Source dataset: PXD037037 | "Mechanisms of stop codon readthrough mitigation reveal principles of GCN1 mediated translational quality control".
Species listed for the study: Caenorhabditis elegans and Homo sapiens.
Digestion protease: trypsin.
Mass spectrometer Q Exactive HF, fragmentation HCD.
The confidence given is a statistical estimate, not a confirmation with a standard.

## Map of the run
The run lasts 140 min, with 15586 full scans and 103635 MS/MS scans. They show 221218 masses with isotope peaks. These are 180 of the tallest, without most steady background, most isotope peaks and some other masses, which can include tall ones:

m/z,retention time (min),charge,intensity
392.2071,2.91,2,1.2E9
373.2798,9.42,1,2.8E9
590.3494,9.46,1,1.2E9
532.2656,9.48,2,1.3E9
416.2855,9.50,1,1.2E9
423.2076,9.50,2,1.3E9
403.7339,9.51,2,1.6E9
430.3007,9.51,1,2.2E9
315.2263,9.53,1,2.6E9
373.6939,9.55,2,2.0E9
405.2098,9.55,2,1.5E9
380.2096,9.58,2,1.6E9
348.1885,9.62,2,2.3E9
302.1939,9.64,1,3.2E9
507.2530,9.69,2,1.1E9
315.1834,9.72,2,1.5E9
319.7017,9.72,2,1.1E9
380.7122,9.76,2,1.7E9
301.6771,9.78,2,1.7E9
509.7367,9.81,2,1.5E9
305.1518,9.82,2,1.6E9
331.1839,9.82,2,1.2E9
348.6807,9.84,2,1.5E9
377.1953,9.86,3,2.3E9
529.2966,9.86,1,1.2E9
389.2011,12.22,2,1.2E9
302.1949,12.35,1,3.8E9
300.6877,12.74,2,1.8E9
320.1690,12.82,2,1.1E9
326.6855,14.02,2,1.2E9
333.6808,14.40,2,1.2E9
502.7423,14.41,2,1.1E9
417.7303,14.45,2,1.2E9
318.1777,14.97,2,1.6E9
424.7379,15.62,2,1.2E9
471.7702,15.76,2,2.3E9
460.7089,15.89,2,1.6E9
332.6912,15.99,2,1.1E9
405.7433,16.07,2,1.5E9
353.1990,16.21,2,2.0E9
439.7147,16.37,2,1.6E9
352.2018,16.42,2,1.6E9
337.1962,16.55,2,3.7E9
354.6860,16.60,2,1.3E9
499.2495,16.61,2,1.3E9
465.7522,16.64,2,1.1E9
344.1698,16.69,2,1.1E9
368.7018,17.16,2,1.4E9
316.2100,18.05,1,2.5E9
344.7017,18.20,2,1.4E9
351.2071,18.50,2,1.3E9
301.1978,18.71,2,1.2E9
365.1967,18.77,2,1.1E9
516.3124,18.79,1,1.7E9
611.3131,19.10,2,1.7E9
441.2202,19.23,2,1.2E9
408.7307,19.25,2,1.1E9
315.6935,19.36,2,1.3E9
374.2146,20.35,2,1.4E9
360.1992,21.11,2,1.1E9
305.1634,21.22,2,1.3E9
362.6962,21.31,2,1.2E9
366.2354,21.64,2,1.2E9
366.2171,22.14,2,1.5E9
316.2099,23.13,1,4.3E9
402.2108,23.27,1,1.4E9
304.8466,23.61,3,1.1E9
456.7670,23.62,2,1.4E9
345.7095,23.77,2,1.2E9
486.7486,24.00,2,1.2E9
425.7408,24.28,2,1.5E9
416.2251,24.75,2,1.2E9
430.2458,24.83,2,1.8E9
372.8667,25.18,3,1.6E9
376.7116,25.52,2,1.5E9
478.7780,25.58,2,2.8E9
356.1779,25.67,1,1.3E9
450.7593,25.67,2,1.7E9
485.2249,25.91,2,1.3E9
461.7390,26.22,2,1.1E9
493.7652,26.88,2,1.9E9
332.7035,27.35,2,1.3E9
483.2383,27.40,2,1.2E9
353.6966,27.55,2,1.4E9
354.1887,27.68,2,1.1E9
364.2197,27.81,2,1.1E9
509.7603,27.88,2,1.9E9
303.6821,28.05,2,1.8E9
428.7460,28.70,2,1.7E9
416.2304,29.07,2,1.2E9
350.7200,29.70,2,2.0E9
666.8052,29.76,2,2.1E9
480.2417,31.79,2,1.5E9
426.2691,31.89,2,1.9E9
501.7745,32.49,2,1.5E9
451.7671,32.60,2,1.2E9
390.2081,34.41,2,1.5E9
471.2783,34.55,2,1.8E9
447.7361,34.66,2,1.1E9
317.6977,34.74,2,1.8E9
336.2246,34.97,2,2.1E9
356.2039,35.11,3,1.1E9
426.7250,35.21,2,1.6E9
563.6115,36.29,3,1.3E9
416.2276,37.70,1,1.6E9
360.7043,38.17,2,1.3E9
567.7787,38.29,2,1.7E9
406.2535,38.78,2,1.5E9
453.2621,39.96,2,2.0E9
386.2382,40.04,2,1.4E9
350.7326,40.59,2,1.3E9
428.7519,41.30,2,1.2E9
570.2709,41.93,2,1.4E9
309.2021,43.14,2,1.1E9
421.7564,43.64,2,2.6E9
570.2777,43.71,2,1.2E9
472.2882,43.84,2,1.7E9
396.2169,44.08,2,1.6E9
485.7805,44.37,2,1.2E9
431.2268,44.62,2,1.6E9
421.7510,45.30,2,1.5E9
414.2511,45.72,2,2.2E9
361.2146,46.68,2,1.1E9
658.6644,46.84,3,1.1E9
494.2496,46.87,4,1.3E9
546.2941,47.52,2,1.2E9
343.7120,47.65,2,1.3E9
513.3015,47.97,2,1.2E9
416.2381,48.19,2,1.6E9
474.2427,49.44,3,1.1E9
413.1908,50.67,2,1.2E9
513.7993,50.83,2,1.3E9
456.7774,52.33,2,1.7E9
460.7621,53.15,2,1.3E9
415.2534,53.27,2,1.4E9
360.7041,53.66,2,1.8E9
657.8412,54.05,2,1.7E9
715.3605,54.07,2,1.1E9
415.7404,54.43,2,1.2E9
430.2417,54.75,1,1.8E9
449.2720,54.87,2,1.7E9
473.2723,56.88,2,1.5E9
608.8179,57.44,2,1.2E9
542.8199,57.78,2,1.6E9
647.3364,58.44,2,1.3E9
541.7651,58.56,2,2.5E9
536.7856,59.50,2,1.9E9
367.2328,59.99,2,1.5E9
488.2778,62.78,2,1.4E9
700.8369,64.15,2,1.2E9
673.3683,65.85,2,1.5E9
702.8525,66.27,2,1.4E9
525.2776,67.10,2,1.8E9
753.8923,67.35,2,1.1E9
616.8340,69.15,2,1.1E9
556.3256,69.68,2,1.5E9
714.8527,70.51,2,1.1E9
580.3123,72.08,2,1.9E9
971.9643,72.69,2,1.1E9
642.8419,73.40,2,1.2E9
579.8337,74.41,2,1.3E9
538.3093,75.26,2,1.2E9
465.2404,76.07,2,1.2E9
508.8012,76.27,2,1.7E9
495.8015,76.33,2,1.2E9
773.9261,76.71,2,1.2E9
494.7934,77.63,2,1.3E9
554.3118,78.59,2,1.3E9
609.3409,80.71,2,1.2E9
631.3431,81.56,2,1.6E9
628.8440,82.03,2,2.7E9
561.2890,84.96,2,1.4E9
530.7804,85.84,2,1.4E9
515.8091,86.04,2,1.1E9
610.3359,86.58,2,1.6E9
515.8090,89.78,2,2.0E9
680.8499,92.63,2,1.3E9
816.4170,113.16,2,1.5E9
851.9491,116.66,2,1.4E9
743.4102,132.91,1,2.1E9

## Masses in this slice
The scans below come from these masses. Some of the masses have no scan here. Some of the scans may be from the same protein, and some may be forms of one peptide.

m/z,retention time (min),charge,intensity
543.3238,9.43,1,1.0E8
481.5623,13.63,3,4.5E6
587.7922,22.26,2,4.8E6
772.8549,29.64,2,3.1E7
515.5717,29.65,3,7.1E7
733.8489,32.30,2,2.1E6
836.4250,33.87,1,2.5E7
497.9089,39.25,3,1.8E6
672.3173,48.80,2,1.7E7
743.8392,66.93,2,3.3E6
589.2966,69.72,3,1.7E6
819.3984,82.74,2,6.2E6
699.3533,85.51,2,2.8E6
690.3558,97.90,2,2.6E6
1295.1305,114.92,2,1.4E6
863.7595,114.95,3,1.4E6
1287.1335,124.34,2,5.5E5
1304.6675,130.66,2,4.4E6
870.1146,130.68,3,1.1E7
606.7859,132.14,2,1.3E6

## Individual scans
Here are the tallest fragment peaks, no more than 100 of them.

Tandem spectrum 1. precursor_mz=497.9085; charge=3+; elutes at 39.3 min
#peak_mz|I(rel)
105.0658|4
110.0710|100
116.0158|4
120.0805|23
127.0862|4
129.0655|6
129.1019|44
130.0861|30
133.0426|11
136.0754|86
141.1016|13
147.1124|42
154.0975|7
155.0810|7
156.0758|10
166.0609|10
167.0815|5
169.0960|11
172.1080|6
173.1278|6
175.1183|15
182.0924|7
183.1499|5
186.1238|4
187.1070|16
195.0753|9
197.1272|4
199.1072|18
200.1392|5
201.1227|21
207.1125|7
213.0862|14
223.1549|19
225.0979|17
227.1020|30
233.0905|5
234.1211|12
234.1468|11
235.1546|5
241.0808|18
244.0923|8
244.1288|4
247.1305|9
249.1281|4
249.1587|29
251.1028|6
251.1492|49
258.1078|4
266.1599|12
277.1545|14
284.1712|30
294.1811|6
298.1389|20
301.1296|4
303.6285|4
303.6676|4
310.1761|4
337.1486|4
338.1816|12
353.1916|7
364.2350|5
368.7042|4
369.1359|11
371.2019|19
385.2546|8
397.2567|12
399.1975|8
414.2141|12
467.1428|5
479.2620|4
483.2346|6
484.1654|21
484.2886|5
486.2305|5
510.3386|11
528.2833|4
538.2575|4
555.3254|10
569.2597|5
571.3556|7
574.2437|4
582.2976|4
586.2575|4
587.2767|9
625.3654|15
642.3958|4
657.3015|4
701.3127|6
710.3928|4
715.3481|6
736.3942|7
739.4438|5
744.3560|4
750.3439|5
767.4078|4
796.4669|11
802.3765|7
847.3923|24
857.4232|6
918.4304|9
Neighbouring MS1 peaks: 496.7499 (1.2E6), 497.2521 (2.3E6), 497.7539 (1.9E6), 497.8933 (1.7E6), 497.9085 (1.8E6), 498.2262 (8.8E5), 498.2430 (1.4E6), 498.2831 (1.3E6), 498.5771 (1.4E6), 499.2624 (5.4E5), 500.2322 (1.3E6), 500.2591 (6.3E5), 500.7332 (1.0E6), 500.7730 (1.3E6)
Match: IYAPEAPYTSHDK (prob. 0.98)
Protein: Sister chromatid cohesion protein PDS5 homolog A (PDS5A, Q29RF7, Homo sapiens)
Assigned peaks:
  110.07 imm. H
  136.08 imm. Y
  129.10 y1-H2O
  147.11 y1
  130.09 y1-NH3
  249.16 a2
  847.39 y7
  298.14 int. APE
  277.15 b2
  918.43 y8
  587.28 y5
  399.20 y3
  486.23 y4
  750.34 y6
  244.13 y2-H2O
  586.26 int. PYTSH
Likely interfering peptide: QAGPASVPLR (2+), giving y1 175.12, y3 385.25, y5 571.36, y6 642.40, y7 739.44, y8 796.47

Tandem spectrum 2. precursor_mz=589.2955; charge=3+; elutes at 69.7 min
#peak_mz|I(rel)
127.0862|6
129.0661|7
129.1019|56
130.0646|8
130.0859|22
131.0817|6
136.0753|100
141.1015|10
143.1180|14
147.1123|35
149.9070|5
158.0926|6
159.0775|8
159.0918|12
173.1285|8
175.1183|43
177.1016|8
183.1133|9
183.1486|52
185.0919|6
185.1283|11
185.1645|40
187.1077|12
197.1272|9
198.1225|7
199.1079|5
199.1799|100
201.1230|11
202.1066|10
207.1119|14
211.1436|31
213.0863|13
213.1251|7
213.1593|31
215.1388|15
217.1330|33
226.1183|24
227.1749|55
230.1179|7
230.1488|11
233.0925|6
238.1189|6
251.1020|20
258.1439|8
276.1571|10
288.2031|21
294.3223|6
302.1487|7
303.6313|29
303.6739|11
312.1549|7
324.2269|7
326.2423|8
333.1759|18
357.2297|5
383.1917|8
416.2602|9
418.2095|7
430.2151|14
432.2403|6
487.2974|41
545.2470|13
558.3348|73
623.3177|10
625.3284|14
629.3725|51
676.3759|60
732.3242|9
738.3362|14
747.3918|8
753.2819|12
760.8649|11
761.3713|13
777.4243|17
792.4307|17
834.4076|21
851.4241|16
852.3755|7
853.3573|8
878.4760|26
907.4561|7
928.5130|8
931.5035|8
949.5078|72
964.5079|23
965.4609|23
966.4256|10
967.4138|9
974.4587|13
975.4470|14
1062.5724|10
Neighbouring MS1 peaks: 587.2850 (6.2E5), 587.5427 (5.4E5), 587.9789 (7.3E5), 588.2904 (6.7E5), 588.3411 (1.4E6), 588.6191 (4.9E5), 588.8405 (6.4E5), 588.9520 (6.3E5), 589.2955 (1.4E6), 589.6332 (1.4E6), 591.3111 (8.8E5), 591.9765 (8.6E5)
Match: KNPDLGFSDYAAAQLR (prob. 0.90)
Protein: Pre-mRNA-splicing factor SYF2 (SYF2, O95926, Homo sapiens)
Assigned peaks:
  136.08 imm. Y
  558.33 y5
  629.37 y6
  175.12 y1
  487.30 y4
  226.12 b2-NH3
  288.20 y2
  792.43 y7
  625.33 b6
  430.22 b8(2+)
  974.46 b9
  416.26 y3
  383.19 int. PDLG
  907.46 y8
  158.09 y1-NH3
Likely interfering peptide: ILATTPSAVFR (2+), giving b2 227.17, y6 676.38, y7 777.42, y8 878.48, y9 949.51

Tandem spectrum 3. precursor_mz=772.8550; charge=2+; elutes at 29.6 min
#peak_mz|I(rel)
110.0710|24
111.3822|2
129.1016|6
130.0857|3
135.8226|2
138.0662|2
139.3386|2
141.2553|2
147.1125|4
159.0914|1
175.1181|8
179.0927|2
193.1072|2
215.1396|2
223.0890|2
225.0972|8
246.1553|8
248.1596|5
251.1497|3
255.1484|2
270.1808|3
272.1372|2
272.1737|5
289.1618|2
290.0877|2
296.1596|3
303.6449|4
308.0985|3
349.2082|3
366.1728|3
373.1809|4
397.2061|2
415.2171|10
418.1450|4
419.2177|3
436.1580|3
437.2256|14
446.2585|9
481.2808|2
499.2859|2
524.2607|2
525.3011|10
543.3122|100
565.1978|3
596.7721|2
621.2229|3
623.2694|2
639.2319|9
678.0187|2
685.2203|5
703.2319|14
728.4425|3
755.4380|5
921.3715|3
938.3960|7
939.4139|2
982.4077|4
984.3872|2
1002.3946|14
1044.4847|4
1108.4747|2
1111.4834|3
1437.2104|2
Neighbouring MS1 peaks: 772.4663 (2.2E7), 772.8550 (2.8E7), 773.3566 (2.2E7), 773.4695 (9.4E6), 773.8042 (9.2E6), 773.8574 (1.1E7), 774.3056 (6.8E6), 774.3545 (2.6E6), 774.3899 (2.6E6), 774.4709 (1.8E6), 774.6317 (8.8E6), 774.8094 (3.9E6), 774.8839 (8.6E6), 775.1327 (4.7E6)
Match: WLHSM[Oxidation]TDDPPTTK (prob. 0.99)
Protein: NADH dehydrogenase [ubiquinone] 1 alpha subcomplex subunit 12 (NDUFA12, Q9UI09, Homo sapiens)
Assigned peaks:
  543.31 y5
  110.07 imm. H
  437.23 b3
  1002.39 b8
  525.30 y5-H2O
  446.26 y4
  225.10 int. HS
  938.40 b8-CH4SO
  129.10 y1-H2O
  248.16 y2
  272.17 a2
  1044.48 y10-CH4SO
  147.11 y1
  349.21 y3
  251.15 int. LH
  296.16 int. PPT
  130.09 y1-NH3
  419.22 b3-H2O
  397.21 int. PPTT
  1108.47 y10
  524.26 b4
  984.39 b8-H2O
  623.27 y11(2+)
  159.09 imm. W

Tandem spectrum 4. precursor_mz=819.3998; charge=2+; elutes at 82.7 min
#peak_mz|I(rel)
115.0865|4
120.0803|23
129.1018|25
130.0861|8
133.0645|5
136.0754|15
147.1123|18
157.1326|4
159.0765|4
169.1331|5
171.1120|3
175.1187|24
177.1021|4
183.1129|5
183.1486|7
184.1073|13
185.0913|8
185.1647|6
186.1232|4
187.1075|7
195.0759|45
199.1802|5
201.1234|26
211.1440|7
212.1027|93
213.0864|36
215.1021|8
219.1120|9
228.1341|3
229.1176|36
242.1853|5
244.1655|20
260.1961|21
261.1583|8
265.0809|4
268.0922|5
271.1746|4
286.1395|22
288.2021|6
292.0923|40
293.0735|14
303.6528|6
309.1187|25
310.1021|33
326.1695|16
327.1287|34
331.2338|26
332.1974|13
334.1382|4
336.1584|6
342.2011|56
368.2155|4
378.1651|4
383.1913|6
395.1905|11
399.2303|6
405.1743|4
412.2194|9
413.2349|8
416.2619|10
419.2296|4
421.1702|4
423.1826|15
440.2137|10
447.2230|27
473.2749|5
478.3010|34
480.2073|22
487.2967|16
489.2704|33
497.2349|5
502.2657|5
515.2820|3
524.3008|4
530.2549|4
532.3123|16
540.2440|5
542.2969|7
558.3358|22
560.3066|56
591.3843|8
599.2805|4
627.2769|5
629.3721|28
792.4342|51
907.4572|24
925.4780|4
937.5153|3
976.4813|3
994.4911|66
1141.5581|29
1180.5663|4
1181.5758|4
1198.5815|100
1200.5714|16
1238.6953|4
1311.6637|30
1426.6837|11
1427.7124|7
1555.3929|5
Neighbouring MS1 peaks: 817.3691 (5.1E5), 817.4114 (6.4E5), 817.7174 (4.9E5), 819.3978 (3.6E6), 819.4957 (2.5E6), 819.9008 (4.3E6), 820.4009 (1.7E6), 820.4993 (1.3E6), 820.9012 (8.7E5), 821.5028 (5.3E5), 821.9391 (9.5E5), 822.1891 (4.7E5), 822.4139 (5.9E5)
Compared with scan 2, the neutral mass is about 128.08 Da lighter. Recurring here: scan 2's y1, y2, y3, y4, y5, y6, y7 and y8.
Match: NPDLGFSDYAAAQLR (prob. 0.99)
Protein: Pre-mRNA-splicing factor SYF2 (SYF2, O95926, Homo sapiens)
Assigned peaks:
  1198.58 y11
  212.10 b2
  994.49 y9
  792.43 y7
  195.08 b2-NH3
  213.09 int. PD
  229.12 int. DL
  327.13 b3
  310.10 b3-NH3
  1311.66 y12
  1141.56 y10
  629.37 y6
  201.12 int. DL-CO
  309.12 b3-H2O
  175.12 y1
  907.46 y8
  120.08 imm. F
  480.21 b5-NH3
  558.34 y5
  286.14 int. DLG
  326.17 int. PDL
  487.30 y4
  423.18 b4-NH3
  136.08 imm. Y
  184.11 a2
  1426.68 y13
  416.26 y3
  440.21 b4
  412.22 a4
  185.09 int. PD-CO
  288.20 y2
  383.19 int. PDLG
  399.23 y3-NH3
  627.28 b6-NH3
  497.23 b5
  421.17 int. DYAA
  1181.58 y11-H2O iso1
  271.17 y2-NH3
  1180.57 y11-H2O
  976.48 y9-H2O
  171.11 int. LG

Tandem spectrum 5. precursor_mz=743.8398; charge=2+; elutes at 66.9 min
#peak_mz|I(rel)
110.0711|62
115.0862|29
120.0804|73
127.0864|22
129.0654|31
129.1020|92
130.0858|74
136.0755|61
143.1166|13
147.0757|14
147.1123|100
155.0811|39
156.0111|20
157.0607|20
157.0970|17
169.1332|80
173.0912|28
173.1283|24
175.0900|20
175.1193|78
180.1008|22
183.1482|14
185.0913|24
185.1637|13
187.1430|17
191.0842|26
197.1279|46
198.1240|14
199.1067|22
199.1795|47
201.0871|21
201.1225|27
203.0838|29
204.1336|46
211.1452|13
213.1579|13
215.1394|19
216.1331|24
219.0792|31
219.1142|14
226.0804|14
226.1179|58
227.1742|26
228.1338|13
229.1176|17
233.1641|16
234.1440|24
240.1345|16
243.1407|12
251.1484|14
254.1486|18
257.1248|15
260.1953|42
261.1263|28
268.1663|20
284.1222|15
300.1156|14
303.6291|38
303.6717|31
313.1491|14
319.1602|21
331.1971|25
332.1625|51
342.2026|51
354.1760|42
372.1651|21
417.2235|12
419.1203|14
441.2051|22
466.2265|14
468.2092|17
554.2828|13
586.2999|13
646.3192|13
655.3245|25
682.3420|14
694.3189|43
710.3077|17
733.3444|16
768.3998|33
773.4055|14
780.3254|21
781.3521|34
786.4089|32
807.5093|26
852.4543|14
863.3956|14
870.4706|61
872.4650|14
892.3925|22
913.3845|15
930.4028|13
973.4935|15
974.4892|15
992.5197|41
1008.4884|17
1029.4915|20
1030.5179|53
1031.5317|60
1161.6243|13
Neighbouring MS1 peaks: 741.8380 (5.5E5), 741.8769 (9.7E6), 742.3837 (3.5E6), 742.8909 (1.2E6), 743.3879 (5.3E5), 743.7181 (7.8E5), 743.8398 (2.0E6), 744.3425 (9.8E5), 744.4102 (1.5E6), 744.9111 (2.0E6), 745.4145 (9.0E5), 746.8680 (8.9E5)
Match: M[Oxidation]AIM[Oxidation]VQSPMFDGK (prob. 0.99)
Protein: Poly [ADP-ribose] polymerase 1 (PARP1, P09874, Homo sapiens)
Assigned peaks:
  147.11 y1
  129.10 y1-H2O
  130.09 y1-NH3
  120.08 imm. F
  332.16 b3
  204.13 y2
  694.32 y6
  155.08 b2-CH4SO
  781.35 y7
  219.08 b2
  191.08 a2
  892.39 y8-NH3
  319.16 y3
  268.17 b3-CH4SO
  466.23 y4

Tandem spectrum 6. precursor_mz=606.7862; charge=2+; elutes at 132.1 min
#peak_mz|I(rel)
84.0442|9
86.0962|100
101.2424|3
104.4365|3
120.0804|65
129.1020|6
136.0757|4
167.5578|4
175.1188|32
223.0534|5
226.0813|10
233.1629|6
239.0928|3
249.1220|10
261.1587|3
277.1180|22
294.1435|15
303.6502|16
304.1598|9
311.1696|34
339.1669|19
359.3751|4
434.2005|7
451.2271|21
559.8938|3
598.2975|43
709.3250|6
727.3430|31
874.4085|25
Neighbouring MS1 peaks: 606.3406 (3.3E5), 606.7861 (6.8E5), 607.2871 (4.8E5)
Match: [Gln->pyro-Glu]-QNIFEFFER (prob. 0.99)
Protein: CCAAT/enhancer-binding protein zeta (CEBPZ, Q03701, Homo sapiens)
Assigned peaks:
  86.10 imm. L/I
  120.08 imm. F
  598.30 y4
  311.17 a3
  175.12 y1
  727.34 y5
  874.41 y6
  277.12 int. FE
  451.23 y3
  339.17 b3
  226.08 b2
  249.12 int. FE-CO
  84.04 a1
  304.16 y2
  434.20 y3-NH3
  709.33 y5-H2O
  233.16 int. IF-CO
  261.16 int. IF

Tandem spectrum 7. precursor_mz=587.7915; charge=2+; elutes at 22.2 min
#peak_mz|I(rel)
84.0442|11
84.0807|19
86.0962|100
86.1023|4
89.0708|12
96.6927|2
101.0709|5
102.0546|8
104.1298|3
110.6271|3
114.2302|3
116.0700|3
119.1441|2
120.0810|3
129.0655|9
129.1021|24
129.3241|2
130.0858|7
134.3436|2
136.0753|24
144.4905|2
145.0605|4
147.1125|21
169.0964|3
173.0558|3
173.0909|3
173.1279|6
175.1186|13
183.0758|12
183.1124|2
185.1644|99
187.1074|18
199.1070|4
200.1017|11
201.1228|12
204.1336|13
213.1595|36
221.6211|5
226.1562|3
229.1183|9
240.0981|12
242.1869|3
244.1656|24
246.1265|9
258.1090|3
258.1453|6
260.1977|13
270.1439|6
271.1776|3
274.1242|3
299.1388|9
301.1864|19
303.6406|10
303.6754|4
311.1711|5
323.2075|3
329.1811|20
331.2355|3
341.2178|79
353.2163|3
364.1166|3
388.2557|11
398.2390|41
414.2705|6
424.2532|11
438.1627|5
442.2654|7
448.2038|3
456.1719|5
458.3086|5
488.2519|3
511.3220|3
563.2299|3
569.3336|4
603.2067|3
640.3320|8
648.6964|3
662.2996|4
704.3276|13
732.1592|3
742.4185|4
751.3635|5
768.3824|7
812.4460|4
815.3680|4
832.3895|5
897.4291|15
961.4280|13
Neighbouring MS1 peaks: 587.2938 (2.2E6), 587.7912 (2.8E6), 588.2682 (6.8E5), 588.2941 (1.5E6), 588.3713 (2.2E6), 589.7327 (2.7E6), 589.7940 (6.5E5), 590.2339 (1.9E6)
Match: IVEQDTM[Oxidation]PPK isolated at M+1 (prob. 0.75)
Assigned peaks:
  86.10 imm. L/I
  185.16 a2
  341.22 y3
  213.16 b2
  129.10 y1-H2O
  244.17 y2
  147.11 y1
  84.08 imm. K-NH3
  897.43 y8-CH4SO
  704.33 y6
  961.43 y8
  201.12 int. VE-CO
  240.10 int. EQ-H2O
  424.25 y4-CH4SO
  84.04 imm. E-H2O
  229.12 int. VE
  640.33 y6-CH4SO
  102.05 imm. E
  130.09 y1-NH3
  768.38 y7-CH4SO
  832.39 y7
  101.07 imm. Q
  323.21 y3-H2O
  364.12 int. DTM[Oxidation]
  488.25 y4
  258.11 int. EQ
  226.16 y2-H2O

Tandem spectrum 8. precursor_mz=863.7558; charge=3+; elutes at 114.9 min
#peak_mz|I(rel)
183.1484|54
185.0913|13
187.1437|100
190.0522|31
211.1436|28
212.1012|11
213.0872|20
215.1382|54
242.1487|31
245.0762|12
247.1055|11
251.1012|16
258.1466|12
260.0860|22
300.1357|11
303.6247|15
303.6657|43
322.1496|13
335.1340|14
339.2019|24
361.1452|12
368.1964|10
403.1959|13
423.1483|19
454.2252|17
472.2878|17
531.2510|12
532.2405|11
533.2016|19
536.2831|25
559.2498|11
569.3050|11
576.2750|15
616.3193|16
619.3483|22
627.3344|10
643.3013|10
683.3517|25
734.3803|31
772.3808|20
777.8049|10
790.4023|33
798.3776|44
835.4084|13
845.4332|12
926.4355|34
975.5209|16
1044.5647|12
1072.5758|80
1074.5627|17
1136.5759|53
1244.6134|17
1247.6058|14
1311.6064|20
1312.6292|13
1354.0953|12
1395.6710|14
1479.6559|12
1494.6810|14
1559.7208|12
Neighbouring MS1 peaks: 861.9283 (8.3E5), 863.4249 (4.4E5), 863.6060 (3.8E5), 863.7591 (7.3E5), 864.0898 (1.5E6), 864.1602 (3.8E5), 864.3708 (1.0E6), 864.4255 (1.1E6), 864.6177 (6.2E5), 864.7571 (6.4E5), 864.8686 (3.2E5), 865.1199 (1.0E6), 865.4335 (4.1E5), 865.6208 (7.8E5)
Match: TILQGNYIQYSGDPLQDFTLM[Oxidation]R (prob. 0.99)
Protein: CCAAT/enhancer-binding protein zeta (CEBPZ, Q03701, Homo sapiens)
Assigned peaks:
  187.14 a2
  1072.58 y9-CH4SO
  215.14 b2
  1136.58 y9
  798.38 y6
  926.44 y7
  790.40 b7
  734.38 y6-CH4SO
  683.35 y5
  536.28 y4
  339.20 int. PLQ
  260.09 int. SGD
  423.15 int. YSGD
  1244.61 y21(2+)
  454.23 int. DPLQ
  472.29 y4-CH4SO
  975.52 y8-CH4SO
  1395.67 y12
  335.13 int. GNY
  322.15 y2
  627.33 b6

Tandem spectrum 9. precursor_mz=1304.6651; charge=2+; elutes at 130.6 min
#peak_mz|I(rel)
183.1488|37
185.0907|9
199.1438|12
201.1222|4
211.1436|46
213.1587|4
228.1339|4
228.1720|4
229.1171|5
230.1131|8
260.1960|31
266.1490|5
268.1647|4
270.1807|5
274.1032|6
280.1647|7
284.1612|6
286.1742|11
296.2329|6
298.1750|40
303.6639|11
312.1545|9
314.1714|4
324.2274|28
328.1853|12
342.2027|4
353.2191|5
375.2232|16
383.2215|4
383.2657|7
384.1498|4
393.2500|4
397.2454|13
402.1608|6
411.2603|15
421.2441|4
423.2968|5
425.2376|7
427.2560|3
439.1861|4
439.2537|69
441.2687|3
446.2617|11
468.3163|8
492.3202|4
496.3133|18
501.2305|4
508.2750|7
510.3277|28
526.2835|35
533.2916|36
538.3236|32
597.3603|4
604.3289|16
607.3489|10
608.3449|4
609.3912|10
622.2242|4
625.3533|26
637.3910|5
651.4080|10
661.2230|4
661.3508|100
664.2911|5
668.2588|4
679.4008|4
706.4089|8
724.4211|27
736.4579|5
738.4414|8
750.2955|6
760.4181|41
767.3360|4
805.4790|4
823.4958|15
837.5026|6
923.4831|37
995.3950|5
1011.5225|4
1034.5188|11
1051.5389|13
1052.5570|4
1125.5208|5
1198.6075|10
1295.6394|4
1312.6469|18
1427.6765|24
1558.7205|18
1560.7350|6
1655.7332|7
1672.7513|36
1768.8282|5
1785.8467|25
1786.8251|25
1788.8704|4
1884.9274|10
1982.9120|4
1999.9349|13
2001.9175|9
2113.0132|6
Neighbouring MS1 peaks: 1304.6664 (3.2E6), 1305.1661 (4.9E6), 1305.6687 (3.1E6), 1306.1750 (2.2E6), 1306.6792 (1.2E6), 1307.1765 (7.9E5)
Match: VVSPIIDVINMDNFQYVGASADLK (prob. 0.99)
Protein: Polypeptide N-acetylgalactosaminyltransferase 2 (GALNT2, Q10471, Homo sapiens)
Assigned peaks:
  661.35 y7
  439.25 int. PIID
  211.14 int. PI
  760.42 y8
  298.18 int. SPI
  923.48 y9
  183.15 int. PI-CO
  1672.75 y15
  533.29 y5
  538.32 int. PIIDV
  260.20 y2
  324.23 int. PII
  724.42 b7
  1785.85 y16
  1427.68 y13
  1558.72 y14
  1312.65 y12
  496.31 b5
  604.33 y6
  375.22 y3
  411.26 int. SPII
  823.50 b8
  1999.93 y18
  397.25 int. VSPI
  1051.54 y10
  199.14 b2
  328.19 int. IDV
  446.26 y4
  1034.52 y10-NH3
  286.17 b3
  1198.61 y11
  609.39 b6
  651.41 int. PIIDVI
  1884.93 y17
  185.09 int. SP
  706.41 b7-H2O
  230.11 int. ASA
  468.32 a5
  1655.73 y15-NH3
  280.16 int. SPI-H2O
  274.10 int. SAD
  2113.01 y19
  284.16 int. VSP
  1768.83 y16-NH3
  266.15 int. VSP-H2O
  229.12 int. ID
  805.48 b8-H2O
  1982.91 y18-NH3
  268.16 b3-H2O
  213.16 int. VI
  228.13 int. IN
  342.20 int. IID
  201.12 int. ID-CO
  441.27 int. IIDV

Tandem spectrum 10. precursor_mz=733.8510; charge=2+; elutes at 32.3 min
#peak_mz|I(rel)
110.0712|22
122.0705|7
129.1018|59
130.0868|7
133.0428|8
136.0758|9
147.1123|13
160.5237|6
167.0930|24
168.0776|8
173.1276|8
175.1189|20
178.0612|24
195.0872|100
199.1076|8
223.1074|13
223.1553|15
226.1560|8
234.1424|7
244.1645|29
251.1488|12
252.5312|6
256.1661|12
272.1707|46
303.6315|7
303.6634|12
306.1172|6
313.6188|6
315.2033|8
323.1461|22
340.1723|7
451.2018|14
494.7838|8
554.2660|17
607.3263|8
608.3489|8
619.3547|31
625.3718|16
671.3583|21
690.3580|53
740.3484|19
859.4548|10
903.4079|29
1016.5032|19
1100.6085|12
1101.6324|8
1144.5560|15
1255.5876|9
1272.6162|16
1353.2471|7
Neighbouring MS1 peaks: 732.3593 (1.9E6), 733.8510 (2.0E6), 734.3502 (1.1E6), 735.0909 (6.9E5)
Match: HGQQC[Carbamidomethyl]LK[Carboxymethyl]MPGPR (prob. 0.35)
Protein: Anoctamin-2 (ANO2, Q9NQ90, Homo sapiens), if the peptide is right
Assigned peaks:
  195.09 b2
  272.17 y2
  167.09 a2
  110.07 imm. H
  323.15 b3
  175.12 y1
  1016.50 y8
  1272.62 y10
  1144.56 y9
  451.20 b4
  1255.59 y10-NH3
  133.04 imm. C(cam)
  306.12 b3-NH3

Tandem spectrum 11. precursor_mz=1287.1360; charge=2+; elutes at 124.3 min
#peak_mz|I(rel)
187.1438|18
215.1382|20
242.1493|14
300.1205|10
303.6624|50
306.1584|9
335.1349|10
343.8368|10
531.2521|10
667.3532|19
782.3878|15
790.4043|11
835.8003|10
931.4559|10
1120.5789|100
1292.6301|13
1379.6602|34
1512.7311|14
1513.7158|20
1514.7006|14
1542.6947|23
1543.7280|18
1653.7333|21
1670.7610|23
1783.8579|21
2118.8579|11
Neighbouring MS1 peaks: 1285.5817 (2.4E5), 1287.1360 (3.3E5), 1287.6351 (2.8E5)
Compared with scan 8, the neutral mass is about 15.99 Da lighter. The peaks in common include scan 8's b2 and b7. Moved by the same mass: scan 8's y2 to 306.16, y5 to 667.35, y6 to 782.39, y9 to 1120.58, y12 to 1379.66.
Match: TILQGNYIQYSGDPLQDFTLMR (prob. 0.90)
Protein: CCAAT/enhancer-binding protein zeta (CEBPZ, Q03701, Homo sapiens)
Assigned peaks:
  1120.58 y9
  1379.66 y12
  1670.76 y14
  1783.86 y15
  1653.73 y14-NH3
  215.14 b2
  667.35 y5
  187.14 a2
  782.39 y6
  242.15 int. LQ
  1292.63 y11
  790.40 b7
  335.13 int. GNY
  306.16 y2

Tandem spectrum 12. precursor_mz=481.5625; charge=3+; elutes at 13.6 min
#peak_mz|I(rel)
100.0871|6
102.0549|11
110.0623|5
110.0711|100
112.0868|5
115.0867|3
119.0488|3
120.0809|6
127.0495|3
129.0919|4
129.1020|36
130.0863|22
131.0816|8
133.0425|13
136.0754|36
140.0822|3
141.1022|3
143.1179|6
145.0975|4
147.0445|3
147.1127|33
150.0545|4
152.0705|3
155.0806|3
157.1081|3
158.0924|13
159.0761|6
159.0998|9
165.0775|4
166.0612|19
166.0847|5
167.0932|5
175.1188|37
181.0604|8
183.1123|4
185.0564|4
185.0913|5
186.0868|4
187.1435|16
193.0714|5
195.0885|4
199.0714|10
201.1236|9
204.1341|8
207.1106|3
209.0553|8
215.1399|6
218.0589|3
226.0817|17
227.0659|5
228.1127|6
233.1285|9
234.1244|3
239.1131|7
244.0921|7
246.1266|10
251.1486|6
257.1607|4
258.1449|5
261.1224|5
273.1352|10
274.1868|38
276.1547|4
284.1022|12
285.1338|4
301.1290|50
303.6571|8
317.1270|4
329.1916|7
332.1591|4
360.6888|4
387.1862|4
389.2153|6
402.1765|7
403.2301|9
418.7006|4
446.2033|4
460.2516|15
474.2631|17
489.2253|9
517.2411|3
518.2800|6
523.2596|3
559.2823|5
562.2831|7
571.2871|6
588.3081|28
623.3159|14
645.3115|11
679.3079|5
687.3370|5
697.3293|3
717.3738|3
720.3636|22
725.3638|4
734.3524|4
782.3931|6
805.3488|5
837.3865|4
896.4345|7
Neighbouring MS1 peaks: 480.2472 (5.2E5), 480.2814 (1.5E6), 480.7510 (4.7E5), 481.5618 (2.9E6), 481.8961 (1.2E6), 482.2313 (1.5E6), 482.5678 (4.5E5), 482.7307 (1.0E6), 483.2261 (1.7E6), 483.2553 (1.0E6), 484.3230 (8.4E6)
Match: no peptide assigned

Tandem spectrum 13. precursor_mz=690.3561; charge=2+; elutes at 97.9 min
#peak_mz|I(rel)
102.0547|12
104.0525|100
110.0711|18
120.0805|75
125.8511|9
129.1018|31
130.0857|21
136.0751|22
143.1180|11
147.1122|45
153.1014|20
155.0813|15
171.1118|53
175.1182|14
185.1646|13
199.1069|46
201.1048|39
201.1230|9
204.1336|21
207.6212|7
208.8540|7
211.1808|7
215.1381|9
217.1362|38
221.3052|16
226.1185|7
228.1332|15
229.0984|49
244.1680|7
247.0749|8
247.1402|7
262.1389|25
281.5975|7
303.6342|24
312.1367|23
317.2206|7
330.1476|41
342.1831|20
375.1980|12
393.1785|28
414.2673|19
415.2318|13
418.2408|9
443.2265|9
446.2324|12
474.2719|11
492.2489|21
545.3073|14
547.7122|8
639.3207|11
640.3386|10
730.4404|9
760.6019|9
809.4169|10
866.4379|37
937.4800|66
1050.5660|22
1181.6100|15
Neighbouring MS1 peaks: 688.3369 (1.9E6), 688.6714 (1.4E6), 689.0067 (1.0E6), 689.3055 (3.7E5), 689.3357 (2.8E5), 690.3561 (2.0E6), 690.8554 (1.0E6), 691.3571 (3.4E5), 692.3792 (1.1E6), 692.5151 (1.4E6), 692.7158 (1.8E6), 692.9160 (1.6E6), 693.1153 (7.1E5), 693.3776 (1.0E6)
Match: TPMIAGGLFVMDK (prob. 0.99)
Protein: Polypeptide N-acetylgalactosaminyltransferase 2 (GALNT2, Q10471, Homo sapiens)
Assigned peaks:
  104.05 imm. M
  120.08 imm. F
  937.48 y9
  171.11 a2
  229.10 int. PM
  199.11 b2
  147.11 y1
  330.15 b3
  201.10 int. PM-CO
  866.44 y8
  129.10 y1-H2O
  393.18 y3
  262.14 y2
  312.14 b3-H2O
  1050.57 y10
  130.09 y1-NH3
  492.25 y4
  342.18 int. PMI
  228.13 int. GGL
  1181.61 y11
  639.32 y5
  809.42 y7
  443.23 b4
  247.07 int. MD

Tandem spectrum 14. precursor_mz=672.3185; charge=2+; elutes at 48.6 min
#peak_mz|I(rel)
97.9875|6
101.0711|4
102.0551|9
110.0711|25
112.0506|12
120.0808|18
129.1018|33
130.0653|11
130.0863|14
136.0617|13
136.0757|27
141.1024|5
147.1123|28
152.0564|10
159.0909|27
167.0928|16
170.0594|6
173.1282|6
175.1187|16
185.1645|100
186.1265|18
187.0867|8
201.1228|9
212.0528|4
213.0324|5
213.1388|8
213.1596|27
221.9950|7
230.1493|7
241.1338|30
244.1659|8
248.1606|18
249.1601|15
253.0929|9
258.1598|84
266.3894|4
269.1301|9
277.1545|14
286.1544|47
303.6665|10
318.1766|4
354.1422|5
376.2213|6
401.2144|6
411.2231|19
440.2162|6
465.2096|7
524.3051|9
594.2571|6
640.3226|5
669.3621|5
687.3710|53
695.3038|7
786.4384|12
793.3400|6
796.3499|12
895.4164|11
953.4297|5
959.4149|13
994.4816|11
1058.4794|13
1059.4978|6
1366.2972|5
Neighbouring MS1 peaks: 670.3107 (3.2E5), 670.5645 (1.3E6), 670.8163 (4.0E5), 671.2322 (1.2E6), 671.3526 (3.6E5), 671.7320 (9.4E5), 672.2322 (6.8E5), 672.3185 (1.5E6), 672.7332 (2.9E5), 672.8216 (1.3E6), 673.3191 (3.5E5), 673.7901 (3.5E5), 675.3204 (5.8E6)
Match: WVVYTTEM[Oxidation]NGK (prob. 0.99)
Protein: NADH dehydrogenase [ubiquinone] 1 alpha subcomplex subunit 12 (NDUFA12, Q9UI09, Homo sapiens)
Assigned peaks:
  258.16 a2
  286.15 b2
  129.10 y1-H2O
  147.11 y1
  159.09 imm. W
  136.08 imm. Y
  130.09 y1-NH3
  959.41 y8
  1058.48 y9
  796.35 y7
  994.48 y9-CH4SO
  895.42 y8-CH4SO
  102.06 imm. E
  695.30 y6
  465.21 y4
  594.26 y5
  401.21 y4-CH4SO
  640.32 precursor-CH4SO(2+)
  318.18 y3

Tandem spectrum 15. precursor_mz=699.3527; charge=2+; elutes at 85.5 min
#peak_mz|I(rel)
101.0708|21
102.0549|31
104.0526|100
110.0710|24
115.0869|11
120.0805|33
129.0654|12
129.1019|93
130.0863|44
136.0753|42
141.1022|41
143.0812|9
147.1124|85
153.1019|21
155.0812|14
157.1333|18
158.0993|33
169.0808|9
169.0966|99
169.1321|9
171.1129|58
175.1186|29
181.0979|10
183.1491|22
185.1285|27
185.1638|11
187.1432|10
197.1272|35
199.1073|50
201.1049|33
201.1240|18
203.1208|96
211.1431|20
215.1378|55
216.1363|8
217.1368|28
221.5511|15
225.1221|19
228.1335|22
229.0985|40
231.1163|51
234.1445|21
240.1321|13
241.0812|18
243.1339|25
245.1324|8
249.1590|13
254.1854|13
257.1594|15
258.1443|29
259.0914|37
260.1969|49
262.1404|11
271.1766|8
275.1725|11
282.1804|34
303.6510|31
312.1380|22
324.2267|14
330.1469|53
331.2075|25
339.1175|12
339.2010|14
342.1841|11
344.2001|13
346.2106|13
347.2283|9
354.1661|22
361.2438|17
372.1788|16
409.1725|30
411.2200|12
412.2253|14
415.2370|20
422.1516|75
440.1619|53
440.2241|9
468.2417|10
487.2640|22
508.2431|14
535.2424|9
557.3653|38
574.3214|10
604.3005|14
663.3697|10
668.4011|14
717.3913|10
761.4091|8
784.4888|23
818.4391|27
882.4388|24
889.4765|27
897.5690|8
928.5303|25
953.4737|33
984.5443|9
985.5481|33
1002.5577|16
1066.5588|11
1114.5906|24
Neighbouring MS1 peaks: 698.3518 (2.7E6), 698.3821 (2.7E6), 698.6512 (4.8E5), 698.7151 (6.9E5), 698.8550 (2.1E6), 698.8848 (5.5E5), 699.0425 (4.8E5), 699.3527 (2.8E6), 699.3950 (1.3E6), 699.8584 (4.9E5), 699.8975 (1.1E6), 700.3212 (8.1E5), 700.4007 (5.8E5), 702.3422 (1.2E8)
Match: TPMIAGGLFVM[Oxidation]DK isolated at M+2 (prob. 0.99)
Protein: Polypeptide N-acetylgalactosaminyltransferase 2 (GALNT2, Q10471, Homo sapiens)
Assigned peaks:
  104.05 imm. M
  129.10 y1-H2O
  147.11 y1
  171.11 a2
  330.15 b3
  199.11 b2
  130.09 y1-NH3
  953.47 y9
  120.08 imm. F
  409.17 y3
  889.48 y9-CH4SO
  818.44 y8-CH4SO
  882.44 y8
  228.13 int. GGL
  312.14 b3-H2O
  1002.56 y10-CH4SO
  508.24 y4
  262.14 y2
  1066.56 y10
  342.18 int. PMI
  181.10 b2-H2O

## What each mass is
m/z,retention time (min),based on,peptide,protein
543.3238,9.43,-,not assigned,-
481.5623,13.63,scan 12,not assigned,-
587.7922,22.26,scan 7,IVEQDTM[Oxidation]PPK isolated at M+1 (uncertain),-
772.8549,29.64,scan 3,WLHSM[Oxidation]TDDPPTTK,NDUFA12
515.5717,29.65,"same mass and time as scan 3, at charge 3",WLHSM[Oxidation]TDDPPTTK,NDUFA12
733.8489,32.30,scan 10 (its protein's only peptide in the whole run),HGQQC[Carbamidomethyl]LK[Carboxymethyl]MPGPR (only a guess),"ANO2, if the peptide is right (rests on one peptide)"
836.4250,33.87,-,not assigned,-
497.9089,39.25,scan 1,IYAPEAPYTSHDK,PDS5A
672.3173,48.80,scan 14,WVVYTTEM[Oxidation]NGK,NDUFA12
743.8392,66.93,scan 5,M[Oxidation]AIM[Oxidation]VQSPMFDGK,PARP1
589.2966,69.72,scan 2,KNPDLGFSDYAAAQLR,SYF2
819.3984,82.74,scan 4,NPDLGFSDYAAAQLR,SYF2
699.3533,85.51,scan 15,TPMIAGGLFVM[Oxidation]DK isolated at M+2,GALNT2
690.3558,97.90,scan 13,TPMIAGGLFVMDK,GALNT2
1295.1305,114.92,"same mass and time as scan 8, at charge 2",TILQGNYIQYSGDPLQDFTLM[Oxidation]R,CEBPZ
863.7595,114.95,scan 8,TILQGNYIQYSGDPLQDFTLM[Oxidation]R,CEBPZ
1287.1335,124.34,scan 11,TILQGNYIQYSGDPLQDFTLMR,CEBPZ
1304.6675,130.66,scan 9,VVSPIIDVINMDNFQYVGASADLK,GALNT2
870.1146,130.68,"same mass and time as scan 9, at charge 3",VVSPIIDVINMDNFQYVGASADLK,GALNT2
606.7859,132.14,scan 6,[Gln->pyro-Glu]-QNIFEFFER,CEBPZ

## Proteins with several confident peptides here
- Scans 2 and 4: 2 peptides of Pre-mRNA-splicing factor SYF2 (SYF2, O95926, Homo sapiens). These scans cover residues 118-133 of its 243 residues.
- Scans 3 and 14: 2 peptides of NADH dehydrogenase [ubiquinone] 1 alpha subcomplex subunit 12 (NDUFA12, Q9UI09, Homo sapiens). These scans cover residues 61-71 and 89-101 of its 145 residues.
- Scans 6, 8 and 11: 2 peptides of CCAAT/enhancer-binding protein zeta (CEBPZ, Q03701, Homo sapiens). These scans cover residues 164-172 and 733-754 of its 1054 residues.
- Scans 9, 13 and 15: 2 peptides of Polypeptide N-acetylgalactosaminyltransferase 2 (GALNT2, Q10471, Homo sapiens). These scans cover residues 248-271 and 303-315 of its 571 residues.